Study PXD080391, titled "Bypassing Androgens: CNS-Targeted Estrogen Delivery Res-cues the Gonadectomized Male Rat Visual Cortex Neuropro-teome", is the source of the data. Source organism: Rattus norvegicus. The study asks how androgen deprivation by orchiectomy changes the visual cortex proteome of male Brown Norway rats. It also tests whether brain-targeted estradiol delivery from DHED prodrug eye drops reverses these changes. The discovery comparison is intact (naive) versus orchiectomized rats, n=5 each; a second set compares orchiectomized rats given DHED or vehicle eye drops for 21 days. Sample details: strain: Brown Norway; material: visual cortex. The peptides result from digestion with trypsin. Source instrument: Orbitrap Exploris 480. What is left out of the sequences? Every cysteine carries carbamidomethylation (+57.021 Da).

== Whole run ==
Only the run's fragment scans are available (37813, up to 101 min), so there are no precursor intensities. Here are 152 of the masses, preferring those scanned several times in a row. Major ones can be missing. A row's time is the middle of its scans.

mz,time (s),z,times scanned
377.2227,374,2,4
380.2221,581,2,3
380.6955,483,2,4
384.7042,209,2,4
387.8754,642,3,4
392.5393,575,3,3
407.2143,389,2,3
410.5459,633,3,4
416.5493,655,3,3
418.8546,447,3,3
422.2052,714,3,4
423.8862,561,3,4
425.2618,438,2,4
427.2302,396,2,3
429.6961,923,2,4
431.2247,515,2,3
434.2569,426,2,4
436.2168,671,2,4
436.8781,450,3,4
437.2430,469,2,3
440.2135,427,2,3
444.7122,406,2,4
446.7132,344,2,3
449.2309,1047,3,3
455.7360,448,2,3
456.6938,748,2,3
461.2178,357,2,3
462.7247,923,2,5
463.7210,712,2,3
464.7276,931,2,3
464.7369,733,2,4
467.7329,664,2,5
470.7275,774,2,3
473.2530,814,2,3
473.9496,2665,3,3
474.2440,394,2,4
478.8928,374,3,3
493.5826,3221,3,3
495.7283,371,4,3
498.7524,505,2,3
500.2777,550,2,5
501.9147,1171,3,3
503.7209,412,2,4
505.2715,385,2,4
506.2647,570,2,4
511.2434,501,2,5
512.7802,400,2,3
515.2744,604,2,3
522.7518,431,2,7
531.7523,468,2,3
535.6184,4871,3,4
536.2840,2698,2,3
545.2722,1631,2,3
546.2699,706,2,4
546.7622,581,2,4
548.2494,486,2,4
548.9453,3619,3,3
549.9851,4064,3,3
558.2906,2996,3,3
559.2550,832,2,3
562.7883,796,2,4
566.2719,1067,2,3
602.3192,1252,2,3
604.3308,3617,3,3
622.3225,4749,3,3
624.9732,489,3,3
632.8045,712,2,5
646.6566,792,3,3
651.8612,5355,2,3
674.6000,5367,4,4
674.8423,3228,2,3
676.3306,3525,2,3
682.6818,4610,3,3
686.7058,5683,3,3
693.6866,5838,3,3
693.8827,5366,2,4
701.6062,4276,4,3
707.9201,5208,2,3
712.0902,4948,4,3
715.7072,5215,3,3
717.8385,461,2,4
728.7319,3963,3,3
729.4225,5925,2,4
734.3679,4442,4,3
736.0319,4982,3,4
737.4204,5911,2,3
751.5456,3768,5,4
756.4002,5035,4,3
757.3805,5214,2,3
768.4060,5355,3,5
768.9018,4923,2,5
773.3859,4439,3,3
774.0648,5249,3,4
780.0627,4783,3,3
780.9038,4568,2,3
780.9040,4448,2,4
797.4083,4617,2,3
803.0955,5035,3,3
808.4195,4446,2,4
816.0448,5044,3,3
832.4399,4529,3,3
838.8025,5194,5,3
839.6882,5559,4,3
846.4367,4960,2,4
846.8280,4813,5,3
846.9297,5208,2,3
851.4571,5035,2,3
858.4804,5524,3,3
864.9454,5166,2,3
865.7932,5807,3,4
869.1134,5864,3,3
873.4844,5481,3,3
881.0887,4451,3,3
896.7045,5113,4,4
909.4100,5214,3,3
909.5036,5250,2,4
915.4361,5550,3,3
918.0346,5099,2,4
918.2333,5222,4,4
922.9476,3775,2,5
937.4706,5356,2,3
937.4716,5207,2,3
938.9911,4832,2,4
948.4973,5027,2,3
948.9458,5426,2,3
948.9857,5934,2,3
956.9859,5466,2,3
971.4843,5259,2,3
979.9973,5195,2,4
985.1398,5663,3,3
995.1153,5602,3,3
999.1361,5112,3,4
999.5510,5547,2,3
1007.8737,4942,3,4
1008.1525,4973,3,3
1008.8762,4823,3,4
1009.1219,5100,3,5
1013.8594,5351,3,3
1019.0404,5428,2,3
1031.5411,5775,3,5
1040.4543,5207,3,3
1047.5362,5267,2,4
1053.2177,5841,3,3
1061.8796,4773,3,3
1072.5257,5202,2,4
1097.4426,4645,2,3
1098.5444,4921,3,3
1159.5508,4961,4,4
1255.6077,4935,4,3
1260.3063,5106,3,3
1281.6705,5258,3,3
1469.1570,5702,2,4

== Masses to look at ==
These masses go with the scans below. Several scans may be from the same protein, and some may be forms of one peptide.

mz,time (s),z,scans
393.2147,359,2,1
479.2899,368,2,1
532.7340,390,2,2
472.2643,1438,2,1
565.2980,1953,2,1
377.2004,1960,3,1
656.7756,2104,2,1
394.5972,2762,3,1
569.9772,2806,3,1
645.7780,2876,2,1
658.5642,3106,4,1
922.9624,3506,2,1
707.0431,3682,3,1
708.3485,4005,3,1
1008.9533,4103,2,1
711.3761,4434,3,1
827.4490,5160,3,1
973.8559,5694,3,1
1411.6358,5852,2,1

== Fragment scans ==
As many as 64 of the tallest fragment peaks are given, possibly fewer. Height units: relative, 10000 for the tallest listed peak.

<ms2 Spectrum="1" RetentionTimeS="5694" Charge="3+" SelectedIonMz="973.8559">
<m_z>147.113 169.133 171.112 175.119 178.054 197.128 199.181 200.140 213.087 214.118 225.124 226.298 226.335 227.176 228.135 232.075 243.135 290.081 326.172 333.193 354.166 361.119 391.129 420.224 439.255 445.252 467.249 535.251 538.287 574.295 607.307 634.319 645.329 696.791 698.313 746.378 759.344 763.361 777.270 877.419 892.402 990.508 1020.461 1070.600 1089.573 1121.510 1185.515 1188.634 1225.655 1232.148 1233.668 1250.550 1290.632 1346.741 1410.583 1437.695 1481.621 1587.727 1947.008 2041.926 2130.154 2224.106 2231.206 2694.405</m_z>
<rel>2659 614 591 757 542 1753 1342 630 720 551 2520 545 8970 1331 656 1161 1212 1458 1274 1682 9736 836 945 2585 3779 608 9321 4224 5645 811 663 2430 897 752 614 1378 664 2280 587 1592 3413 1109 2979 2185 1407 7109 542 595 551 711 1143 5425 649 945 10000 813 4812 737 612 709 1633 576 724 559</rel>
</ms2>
Identified fragments: y1 (175.119), y10 (1070.600), y11 (1233.668), y12 (1346.741), y20 (2130.154), y21 (2231.206), y23++ (1232.148), b2 (227.176), b18 (1947.008), b4-H2O (439.255), a2 (199.181)
Possible identities:
- ILETTMTPTGIDTAKLYPILMSSGLPR	fairly high, 90%

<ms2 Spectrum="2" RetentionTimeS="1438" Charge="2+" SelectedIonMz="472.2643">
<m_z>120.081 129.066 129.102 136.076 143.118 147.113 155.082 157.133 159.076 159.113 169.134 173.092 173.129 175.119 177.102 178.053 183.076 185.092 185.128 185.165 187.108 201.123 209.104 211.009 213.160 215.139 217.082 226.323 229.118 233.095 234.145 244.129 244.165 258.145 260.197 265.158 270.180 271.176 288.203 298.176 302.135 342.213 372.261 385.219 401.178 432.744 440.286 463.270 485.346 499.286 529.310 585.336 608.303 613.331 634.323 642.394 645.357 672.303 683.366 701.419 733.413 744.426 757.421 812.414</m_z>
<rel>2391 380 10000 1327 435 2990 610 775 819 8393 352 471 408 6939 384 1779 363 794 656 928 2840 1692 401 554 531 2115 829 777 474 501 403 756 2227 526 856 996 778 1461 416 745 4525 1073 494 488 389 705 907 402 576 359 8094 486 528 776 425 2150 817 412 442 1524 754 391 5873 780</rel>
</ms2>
Identified fragments: y1 (175.119), y4 (529.310), y4++ (265.158), y5 (642.394), y6 (757.421), b2 (187.108), b3 (302.135), a2 (159.113), int(DI-CO) (201.123), int(DI) (229.118), int(KE) (258.145)
Possible identities:
- SVDIPKER	fairly high, 90%

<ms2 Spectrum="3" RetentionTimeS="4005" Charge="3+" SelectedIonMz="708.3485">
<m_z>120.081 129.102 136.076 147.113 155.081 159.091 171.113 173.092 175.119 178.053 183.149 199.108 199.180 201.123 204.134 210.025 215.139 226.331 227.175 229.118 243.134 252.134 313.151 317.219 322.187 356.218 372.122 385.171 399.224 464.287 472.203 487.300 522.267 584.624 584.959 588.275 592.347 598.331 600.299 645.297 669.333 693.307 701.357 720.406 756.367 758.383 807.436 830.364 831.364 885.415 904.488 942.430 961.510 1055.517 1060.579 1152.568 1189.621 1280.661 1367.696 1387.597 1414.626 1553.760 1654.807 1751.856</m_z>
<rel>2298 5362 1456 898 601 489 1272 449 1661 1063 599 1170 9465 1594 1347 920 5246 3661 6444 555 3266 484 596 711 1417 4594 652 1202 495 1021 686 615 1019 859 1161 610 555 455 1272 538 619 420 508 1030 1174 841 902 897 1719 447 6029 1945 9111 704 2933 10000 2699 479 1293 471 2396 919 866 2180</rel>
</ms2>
Identified fragments: y1 (175.119), y2 (322.187), y4 (522.267), y5 (669.333), y6 (756.367), y7 (885.415), y8 (942.430), y9 (1055.517), y10 (1152.568), y11 (1280.661), y14 (1553.760), y15 (1654.807), y16 (1751.856), y16+++ (584.624), b2 (243.134), a2 (215.139), int(PTAD) (385.171), int(PTADS) (472.203), int(PTADSK) (600.299), immonium F (120.081), y16+++ 13C (584.959)
Possible identities:
- ELEPTADSKPLGESFAEFR	high, 99%
Probable second peptide in the scan: LIEVGPSGAQFLGK, 2+, precursor 708.40. Ions: y1 (147.113), y2 (204.134), b2 (227.175), y3 (317.219), b3 (356.218), y4 (464.287), y5 (592.347), y7 (720.406), y8 (807.436), y9 (904.488), y10 (961.510), y11 (1060.579), y12 (1189.621)

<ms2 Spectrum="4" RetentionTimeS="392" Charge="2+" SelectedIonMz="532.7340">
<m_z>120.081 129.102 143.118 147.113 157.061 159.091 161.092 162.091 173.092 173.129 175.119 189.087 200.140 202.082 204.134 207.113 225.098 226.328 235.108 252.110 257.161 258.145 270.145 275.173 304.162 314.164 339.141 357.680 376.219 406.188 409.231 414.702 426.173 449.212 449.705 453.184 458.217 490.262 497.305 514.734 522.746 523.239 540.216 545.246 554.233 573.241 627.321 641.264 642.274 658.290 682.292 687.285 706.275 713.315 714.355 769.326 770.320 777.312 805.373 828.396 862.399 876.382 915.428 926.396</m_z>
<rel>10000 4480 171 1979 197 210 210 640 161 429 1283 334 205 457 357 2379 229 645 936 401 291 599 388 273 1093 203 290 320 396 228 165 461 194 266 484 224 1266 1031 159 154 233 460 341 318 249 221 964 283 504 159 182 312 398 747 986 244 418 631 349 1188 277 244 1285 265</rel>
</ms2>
Identified fragments: y1 (175.119), y5 (706.275), y6 (777.312), y7 (876.382), b2 (189.087), y5-CH4SO (642.274), y6-CH4SO (713.315), b3-H2O (270.145), a2 (161.092)
Possible identities:
- STVASCM[Oxidation]HR	fairly high, 90%

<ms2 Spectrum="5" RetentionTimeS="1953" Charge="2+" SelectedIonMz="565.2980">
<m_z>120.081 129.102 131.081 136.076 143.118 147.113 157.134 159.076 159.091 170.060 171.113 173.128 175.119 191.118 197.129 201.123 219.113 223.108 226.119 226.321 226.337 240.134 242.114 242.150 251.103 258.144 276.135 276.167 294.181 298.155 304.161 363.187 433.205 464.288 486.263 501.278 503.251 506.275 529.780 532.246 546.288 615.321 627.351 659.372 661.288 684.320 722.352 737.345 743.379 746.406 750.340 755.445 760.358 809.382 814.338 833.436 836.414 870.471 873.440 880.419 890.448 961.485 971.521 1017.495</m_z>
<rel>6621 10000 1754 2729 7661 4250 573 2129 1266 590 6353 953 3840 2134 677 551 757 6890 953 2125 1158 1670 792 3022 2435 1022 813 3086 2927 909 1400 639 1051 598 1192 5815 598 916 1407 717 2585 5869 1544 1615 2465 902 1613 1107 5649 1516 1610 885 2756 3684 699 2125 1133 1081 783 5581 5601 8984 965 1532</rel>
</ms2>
Identified fragments: y1 (147.113), y2 (294.181), y4 (464.288), y5 (627.351), y6 (755.445), y7 (870.471), y8 (971.521), y8++ (486.263), y9++ (529.780), b2 (159.076), b5 (503.251), b7 (737.345), b8 (836.414), y1-H2O (129.102), b3-H2O (242.114), a2 (131.081), immonium F (120.081), immonium Y (136.076)
Possible identities:
- ASTDKYAVFK	high, 99%
Probable second peptide in the scan: SYASSETMVR, 2+, precursor 565.76. Ions: y1 (175.119), b2 (251.103), y4 (506.275), y6 (722.352), y7 (809.382), y8 (880.419)

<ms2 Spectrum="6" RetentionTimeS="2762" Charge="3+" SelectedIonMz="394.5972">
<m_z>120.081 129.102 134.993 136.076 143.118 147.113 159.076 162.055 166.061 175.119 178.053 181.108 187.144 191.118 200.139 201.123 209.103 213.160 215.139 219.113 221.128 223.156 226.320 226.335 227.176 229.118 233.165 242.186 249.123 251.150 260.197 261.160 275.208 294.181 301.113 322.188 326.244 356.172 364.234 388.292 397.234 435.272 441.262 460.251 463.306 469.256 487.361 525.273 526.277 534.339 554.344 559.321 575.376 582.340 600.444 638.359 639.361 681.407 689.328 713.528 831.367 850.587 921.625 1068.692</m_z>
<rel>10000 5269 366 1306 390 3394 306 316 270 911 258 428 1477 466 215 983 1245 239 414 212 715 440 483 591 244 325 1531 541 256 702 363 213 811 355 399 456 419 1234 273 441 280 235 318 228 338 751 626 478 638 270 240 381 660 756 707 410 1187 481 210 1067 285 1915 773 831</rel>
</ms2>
Identified fragments: y1 (147.113), y2 (275.208), y3 (388.292), y4 (487.361), y5 (600.444), y6 (713.528), y7 (850.587), y8 (921.625), y9 (1068.692), b2 (261.160), b4 (469.256), b5 (582.340), y1-H2O (129.102), a2 (233.165), a4 (441.262), a5 (554.344), int(AH-CO) (181.108), int(FA-CO) (191.118), int(AH) (209.103), int(IV) (213.160), int(FA) (219.113), int(HL-CO) (223.156), int(LI) (227.176), int(LK) (242.186), int(HL) (251.150), int(AHL) (322.188), int(LIV) (326.244), int(FAH) (356.172), int(HLI) (364.234), int(AHLI) (435.272), int(HLIV) (463.306), immonium F (120.081)
Possible identities:
- IFAHLIVLKK	high, 99%

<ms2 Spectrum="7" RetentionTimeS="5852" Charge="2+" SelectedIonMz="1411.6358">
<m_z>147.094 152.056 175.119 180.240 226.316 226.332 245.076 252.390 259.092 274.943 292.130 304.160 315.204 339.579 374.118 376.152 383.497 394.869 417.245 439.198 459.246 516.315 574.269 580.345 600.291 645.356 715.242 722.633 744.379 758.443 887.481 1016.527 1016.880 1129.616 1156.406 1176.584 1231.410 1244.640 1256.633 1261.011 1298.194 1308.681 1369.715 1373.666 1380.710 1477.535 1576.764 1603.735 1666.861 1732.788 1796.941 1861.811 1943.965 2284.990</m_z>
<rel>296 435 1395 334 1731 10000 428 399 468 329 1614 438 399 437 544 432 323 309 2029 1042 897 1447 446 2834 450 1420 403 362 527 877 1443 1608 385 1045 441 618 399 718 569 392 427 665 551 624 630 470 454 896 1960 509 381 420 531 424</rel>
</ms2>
Identified fragments: y1 (175.119), y3 (459.246), y4 (574.269), y6 (744.379), y11 (1256.633), y12 (1369.715), y15 (1666.861), b10 (1156.406)
Possible identities:
- M[Oxidation]CDPGMTAFEPEALGNLVEGLDFHR	low, 55%
- MCDPGM[Oxidation]TAFEPEALGNLVEGLDFHR	very low, 35%
These differ only in where the modification sits.

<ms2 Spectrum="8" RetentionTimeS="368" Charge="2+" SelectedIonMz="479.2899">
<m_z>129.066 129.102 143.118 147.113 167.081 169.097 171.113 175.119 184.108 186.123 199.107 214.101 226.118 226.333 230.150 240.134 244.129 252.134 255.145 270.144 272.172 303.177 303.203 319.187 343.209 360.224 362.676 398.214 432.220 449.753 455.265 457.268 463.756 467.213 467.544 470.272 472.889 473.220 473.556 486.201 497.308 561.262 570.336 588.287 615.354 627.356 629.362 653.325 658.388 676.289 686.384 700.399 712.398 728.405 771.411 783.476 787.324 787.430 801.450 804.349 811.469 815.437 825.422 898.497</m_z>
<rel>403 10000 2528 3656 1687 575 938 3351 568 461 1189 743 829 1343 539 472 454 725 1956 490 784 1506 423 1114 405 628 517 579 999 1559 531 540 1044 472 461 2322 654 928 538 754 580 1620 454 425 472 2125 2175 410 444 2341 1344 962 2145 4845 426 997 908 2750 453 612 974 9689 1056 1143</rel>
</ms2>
Identified fragments: y1 (147.113), y3 (303.203), b6 (497.308), b9 (712.398), b10 (811.469), y1-H2O (129.102), a10 (783.476)
Possible identities:
- AAVALAGTGVK	low, 60%
Probable second peptide in the scan: QMKDKQDEEQR, 3+, precursor 478.89. Ions: y1 (175.119), y2 (303.177), y3 (432.220), y4 (561.262), y5 (676.289), y6 (804.349)

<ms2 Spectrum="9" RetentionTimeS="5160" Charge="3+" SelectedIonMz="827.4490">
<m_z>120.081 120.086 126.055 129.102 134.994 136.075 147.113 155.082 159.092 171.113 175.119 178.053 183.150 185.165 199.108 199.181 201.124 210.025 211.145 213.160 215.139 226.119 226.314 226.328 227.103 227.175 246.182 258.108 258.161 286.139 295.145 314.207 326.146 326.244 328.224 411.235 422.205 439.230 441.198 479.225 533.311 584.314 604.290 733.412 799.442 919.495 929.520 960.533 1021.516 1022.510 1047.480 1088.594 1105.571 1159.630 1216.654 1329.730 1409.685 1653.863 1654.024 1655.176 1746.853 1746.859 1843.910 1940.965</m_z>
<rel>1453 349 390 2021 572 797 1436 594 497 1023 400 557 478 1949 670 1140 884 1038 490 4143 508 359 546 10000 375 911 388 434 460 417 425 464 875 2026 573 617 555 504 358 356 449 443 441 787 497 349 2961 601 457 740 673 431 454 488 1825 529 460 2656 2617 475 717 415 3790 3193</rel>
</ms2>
Identified fragments: y1 (147.113), y4 (533.311), y7 (919.495), y8 (1105.571), y14 (1746.853), y15 (1843.910), y16 (1940.965), y17++ (1021.516), b2 (213.160), b3 (326.244), y1-H2O (129.102), a2 (185.165), int(LIT) (328.224), immonium W (159.092)
Possible identities:
- VILITPPPLCEAAWEKECILK	high, 99%

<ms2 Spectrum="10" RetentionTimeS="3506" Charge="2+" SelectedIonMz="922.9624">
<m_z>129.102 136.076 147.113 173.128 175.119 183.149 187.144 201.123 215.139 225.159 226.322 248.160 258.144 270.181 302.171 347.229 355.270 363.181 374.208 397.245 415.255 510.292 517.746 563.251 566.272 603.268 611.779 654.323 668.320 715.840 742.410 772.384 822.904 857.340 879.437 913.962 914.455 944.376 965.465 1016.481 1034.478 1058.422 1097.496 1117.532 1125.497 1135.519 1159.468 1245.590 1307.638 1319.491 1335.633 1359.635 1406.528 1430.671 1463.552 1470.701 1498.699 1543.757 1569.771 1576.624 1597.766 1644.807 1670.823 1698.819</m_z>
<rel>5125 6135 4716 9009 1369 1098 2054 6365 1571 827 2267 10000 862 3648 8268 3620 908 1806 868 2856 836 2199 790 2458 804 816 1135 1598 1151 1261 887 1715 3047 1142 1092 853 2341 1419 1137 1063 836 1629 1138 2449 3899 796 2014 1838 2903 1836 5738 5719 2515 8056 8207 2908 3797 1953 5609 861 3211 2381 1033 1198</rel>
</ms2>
Identified fragments: no ion series assigned
Possible identities: not identified
A peptide near this m/z would explain some peaks: VGLIGSCTNSSYEDMGR, 2+, precursor 923.41. Ions: y1 (175.119), b3 (270.181), y3 (363.181), y7 (857.340), y8 (944.376), y9 (1058.422), y10 (1159.468), y11 (1319.491), y12 (1406.528), y13 (1463.552)

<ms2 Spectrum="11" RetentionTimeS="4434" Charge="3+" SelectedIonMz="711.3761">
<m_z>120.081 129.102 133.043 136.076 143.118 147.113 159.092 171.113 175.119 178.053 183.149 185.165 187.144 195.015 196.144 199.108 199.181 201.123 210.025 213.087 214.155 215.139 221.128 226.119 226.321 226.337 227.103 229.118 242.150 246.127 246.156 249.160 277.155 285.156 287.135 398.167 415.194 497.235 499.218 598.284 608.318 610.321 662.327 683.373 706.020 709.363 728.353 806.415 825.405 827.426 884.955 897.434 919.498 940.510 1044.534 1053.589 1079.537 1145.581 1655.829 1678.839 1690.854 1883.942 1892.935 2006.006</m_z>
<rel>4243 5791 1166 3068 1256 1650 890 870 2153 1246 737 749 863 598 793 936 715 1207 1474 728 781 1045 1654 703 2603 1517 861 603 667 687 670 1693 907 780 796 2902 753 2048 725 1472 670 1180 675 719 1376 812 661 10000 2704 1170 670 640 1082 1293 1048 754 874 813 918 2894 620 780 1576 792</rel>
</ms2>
Identified fragments: y1 (175.119), y2 (246.156), y5 (608.318), y6 (709.363), y7 (806.415), y8 (919.498), y9 (1079.537), b7 (827.426), b8 (940.510), b9 (1053.589), immonium F (120.081), immonium C(cam) (133.043)
Possible identities:
- VKQENLDLICIPTSFQAR	high, 99%
Probable second peptide in the scan: QLVDIREPETQPVCFFR, 3+, precursor 712.03. Ions: b2 (242.150), y5 (728.353), y6 (825.405), y13 (1678.839), y15 (1892.935), y16 (2006.006)

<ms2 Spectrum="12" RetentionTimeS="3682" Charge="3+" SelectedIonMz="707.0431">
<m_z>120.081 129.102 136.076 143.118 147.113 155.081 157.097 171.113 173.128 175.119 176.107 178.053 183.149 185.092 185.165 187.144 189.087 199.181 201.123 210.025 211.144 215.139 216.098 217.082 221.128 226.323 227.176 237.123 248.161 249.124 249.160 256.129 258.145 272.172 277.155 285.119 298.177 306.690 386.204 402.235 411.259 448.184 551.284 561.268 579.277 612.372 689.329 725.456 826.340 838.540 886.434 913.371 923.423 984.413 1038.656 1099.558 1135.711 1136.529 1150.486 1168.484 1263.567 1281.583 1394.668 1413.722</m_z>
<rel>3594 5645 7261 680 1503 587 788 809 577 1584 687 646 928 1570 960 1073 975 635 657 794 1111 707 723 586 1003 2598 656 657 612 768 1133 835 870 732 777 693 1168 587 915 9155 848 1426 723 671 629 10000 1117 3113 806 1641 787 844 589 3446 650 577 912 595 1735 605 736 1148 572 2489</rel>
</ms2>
Identified fragments: y1 (147.113), y2 (248.161), y4 (402.235), y6 (612.372), y6++ (306.690), y7 (725.456), y8 (838.540), y10 (1038.656), y11 (1135.711), b2 (189.087), b8 (826.340), b9 (913.371), b10 (984.413), b13 (1281.583), b14 (1394.668), y1-H2O (129.102), y5-H2O++ (249.160), y6-NH3++ (298.177), y8-NH3++ (411.259), b3-H2O (285.119), b9-H2O++ (448.184), b12-H2O (1150.486), b13-H2O (1263.567), b14-NH3++ (689.329), int(PG) (155.081), int(PS-CO) (157.097), int(SL-CO) (173.128), int(IP-CO) (183.149), int(PS) (185.092), int(LL-CO) (199.181), int(SL) (201.123), int(IP) (211.144), int(SQ) (216.098), int(LL) (227.176), int(SAP) (256.129)
Possible identities:
- TSNSQHGNSAPSLLIPLPGTK	high, 99%

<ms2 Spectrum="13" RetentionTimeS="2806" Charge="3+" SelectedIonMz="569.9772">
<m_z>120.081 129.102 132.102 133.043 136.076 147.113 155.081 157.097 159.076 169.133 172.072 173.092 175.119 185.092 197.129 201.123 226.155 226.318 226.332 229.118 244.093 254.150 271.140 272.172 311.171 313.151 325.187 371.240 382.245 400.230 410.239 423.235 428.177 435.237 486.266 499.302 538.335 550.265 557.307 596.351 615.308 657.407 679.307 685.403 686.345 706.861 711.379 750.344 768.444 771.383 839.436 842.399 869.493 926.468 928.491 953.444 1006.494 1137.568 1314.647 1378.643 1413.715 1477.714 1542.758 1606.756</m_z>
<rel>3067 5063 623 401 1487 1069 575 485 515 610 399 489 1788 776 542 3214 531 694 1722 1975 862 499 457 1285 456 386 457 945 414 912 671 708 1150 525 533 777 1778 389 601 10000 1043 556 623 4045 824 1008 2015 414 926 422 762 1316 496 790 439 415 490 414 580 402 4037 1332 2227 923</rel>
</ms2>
Identified fragments: y1 (175.119), y2 (272.172), y3 (400.230), y4 (499.302), y5 (596.351), y6 (711.379), y7 (839.436), y8 (926.468), b2 (226.155), b4 (382.245), b6 (538.335), b7 (685.403), b9 (869.493), y9-NH3 (1006.494), a7 (657.407), int(PGV) (254.150), int(PGVG) (311.171), int(PSQ) (313.151), int(PVQ) (325.187), int(PGVGV) (410.239), int(PSQD) (428.177), int(PGVGVF) (557.307), immonium F (120.081)
Possible identities:
- KPGVGVFPSQDPVQPR	high, 99%

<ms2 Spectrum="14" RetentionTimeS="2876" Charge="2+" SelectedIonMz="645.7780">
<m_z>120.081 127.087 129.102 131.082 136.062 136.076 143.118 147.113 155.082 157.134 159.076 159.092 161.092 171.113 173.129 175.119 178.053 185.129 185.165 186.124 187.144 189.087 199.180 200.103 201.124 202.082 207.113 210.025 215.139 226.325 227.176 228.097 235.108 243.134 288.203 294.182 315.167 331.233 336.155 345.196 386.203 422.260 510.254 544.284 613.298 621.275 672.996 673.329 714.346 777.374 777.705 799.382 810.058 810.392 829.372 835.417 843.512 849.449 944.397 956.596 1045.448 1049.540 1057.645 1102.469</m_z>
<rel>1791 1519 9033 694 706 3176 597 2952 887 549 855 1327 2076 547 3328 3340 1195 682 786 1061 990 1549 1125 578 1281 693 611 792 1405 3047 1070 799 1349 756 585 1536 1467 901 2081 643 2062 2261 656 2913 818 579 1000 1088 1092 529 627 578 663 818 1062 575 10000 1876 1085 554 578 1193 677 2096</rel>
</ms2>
Identified fragments: y1 (147.113), y2 (294.182), y4 (510.254), y6 (714.346), y7 (829.372), y8 (944.397), y9 (1045.448), y10 (1102.469), b2 (189.087), y1-H2O (129.102), b3-H2O (228.097), a2 (161.092), immonium F (120.081)
Possible identities:
- STGTDDGFTDFK	high, 99%

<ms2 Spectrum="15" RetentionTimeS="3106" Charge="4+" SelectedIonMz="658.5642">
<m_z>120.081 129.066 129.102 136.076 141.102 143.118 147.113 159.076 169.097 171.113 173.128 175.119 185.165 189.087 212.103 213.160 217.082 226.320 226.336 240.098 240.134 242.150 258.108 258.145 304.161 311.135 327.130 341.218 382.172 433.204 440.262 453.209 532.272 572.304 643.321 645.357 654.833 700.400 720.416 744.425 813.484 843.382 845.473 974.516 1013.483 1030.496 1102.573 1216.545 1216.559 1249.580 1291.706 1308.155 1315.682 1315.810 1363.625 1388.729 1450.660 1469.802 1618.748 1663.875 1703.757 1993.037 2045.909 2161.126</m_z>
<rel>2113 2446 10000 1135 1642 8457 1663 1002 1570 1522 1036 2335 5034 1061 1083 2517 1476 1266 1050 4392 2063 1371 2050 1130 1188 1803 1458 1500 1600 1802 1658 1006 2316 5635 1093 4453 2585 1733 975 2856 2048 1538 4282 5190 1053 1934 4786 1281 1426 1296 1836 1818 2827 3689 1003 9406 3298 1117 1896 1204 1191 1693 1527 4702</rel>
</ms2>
Identified fragments: y1 (175.119), y5 (643.321), y9 (1030.496), y11 (1216.559), y12 (1363.625), y13 (1450.660), y15 (1618.748), y19 (2045.909), b2 (171.113), b3 (258.145), b10 (1013.483), b3-H2O (240.134), a2 (143.118), immonium F (120.081), immonium Y (136.076)
Possible identities:
- GISAEKPSENPASFGESGDKYSAFR	fairly high, 90%
Probable second peptide in the scan: VLQETVLVEER, 2+, precursor 657.87. Ions: b2 (213.160), y2 (304.161), b3 (341.218), y3 (433.204), y4 (532.272), y5 (645.357), y6 (744.425), y7 (845.473), y8 (974.516), y9 (1102.573)

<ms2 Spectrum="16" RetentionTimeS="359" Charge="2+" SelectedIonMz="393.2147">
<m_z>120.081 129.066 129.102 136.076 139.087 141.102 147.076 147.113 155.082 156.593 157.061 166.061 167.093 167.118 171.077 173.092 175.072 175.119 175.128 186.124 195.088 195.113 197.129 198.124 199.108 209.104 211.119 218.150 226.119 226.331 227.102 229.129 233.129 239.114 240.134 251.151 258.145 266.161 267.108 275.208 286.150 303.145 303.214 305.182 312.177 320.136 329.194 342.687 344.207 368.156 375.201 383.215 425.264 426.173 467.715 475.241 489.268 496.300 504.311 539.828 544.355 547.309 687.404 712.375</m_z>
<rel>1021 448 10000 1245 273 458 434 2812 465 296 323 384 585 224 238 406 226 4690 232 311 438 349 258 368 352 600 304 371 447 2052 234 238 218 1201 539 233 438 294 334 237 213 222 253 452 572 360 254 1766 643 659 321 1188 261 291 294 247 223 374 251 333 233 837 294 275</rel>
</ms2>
Identified fragments: no ion series assigned
Possible identities: unassigned

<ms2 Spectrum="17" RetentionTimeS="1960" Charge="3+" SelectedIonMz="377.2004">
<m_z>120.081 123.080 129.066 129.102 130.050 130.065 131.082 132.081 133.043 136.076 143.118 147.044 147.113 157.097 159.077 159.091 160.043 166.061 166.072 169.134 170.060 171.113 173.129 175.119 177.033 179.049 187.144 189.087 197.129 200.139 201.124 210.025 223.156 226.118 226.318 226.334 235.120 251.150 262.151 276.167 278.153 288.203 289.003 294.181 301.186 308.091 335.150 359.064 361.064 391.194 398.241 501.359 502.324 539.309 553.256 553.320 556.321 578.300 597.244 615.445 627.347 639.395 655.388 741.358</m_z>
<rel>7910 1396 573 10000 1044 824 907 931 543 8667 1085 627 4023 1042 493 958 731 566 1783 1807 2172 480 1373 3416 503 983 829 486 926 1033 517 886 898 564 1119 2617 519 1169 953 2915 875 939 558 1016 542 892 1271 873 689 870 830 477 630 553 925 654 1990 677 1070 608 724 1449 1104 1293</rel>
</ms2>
The same neutral mass as scan 5, at another charge and at about the same time. Shared peaks include scan 5's b2, y1, y2 and y5.
Identified fragments: y1 (147.113), y2 (294.181), y3++ (197.129), y5 (627.347), b2 (159.077), y1-H2O (129.102), a2 (131.082), immonium F (120.081), immonium Y (136.076)
Possible identities:
- ASTDKYAVFK	high, 99%

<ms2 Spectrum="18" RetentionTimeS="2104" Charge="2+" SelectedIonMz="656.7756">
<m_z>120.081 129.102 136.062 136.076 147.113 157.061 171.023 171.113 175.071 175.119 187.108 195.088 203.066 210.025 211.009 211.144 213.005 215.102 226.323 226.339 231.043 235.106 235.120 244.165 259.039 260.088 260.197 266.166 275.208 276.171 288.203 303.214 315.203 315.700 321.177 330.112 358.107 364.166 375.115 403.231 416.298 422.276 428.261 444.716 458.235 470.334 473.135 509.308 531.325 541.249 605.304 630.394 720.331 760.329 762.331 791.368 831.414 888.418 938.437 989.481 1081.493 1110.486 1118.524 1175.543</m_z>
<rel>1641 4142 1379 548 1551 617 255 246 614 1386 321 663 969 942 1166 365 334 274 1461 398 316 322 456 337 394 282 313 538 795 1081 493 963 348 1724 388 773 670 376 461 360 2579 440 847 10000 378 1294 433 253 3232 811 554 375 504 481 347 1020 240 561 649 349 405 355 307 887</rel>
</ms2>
Identified fragments: y1 (147.113), y3 (321.177), y4 (458.235), y5 (605.304), y6 (720.331), y7 (791.368), y8 (938.437), y10 (1110.486), b2 (203.066), b3 (260.088), b4 (375.115), y1-H2O (129.102), a2 (175.071), immonium F (120.081)
Possible identities:
- SDGDFADFHSSK	high, 99%

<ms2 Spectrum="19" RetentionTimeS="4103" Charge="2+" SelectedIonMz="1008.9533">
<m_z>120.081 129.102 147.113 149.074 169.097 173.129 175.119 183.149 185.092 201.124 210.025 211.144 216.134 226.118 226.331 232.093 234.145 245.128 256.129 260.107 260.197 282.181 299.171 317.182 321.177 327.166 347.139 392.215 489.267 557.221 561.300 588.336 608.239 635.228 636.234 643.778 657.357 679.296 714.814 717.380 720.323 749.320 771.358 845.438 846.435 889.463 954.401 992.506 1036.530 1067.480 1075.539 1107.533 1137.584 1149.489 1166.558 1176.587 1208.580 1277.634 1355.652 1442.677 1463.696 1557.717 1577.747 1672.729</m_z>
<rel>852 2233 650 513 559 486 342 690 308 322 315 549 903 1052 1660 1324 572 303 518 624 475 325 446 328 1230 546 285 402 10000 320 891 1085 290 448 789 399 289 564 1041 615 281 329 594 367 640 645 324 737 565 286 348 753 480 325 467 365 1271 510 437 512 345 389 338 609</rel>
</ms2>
Identified fragments: y1 (147.113), y2 (234.145), y3 (321.177), y4 (392.215), y5 (489.267), y6 (588.336), y7 (717.380), y8 (845.438), y9 (992.506), y10 (1107.533), y11 (1208.580), y12 (1355.652), y13 (1442.677), y14 (1557.717), y15 (1672.729), b3 (232.093), y1-H2O (129.102), y2-H2O (216.134), b4-H2O (327.166), b6-H2O (557.221), int(PA) (169.097), int(SI-CO) (173.129), int(SI) (201.124), int(PAS) (256.129), immonium F (120.081)
Possible identities:
- SGSIDDSFTDFQEVPASSK	high, 99%

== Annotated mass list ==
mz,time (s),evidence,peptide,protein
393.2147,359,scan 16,unknown,-
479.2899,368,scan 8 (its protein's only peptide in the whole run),AAVALAGTGVK (uncertain),"RCG53610 (A6J9N9), if the peptide is right (rests on one peptide)"
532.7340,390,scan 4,STVASCM[Oxidation]HR,Camk2a
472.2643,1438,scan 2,SVDIPKER,Iah1
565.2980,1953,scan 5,ASTDKYAVFK,Synrg
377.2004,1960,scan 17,ASTDKYAVFK,Synrg
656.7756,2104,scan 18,SDGDFADFHSSK,Synrg
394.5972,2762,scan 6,IFAHLIVLKK,Orm1
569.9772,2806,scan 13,KPGVGVFPSQDPVQPR,a variant or close relative of Synrg
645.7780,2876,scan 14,STGTDDGFTDFK,Synrg
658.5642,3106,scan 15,GISAEKPSENPASFGESGDKYSAFR,Synrg
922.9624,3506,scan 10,unknown,-
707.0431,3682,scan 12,TSNSQHGNSAPSLLIPLPGTK,Synrg
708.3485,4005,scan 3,ELEPTADSKPLGESFAEFR,Synrg
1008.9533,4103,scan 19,SGSIDDSFTDFQEVPASSK,Synrg
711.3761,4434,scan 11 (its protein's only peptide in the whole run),VKQENLDLICIPTSFQAR,Rpia (rests on one peptide)
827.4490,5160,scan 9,VILITPPPLCEAAWEKECILK,Iah1
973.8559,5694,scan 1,ILETTMTPTGIDTAKLYPILMSSGLPR,Synrg
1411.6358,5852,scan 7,M[Oxidation]CDPGMTAFEPEALGNLVEGLDFHR (site uncertain),Camk2a

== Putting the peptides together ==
- Scans 1, 3, 5, 12, 13, 14, 15, 17, 18 and 19: 9 peptides of Synergin gamma (Synrg, Q9JKC9) or of its close relatives.
- Scans 2 and 9: 2 peptides of Isoamyl acetate-hydrolyzing esterase 1 homolog (Iah1, Q711G3). These scans cover residues 120-148 of its 249 residues.
- Scans 4 and 7: 2 peptides of Calcium/calmodulin-dependent protein kinase type II subunit alpha (Camk2a, P11275). These scans cover residues 275-283 and 372-396 of its 478 residues.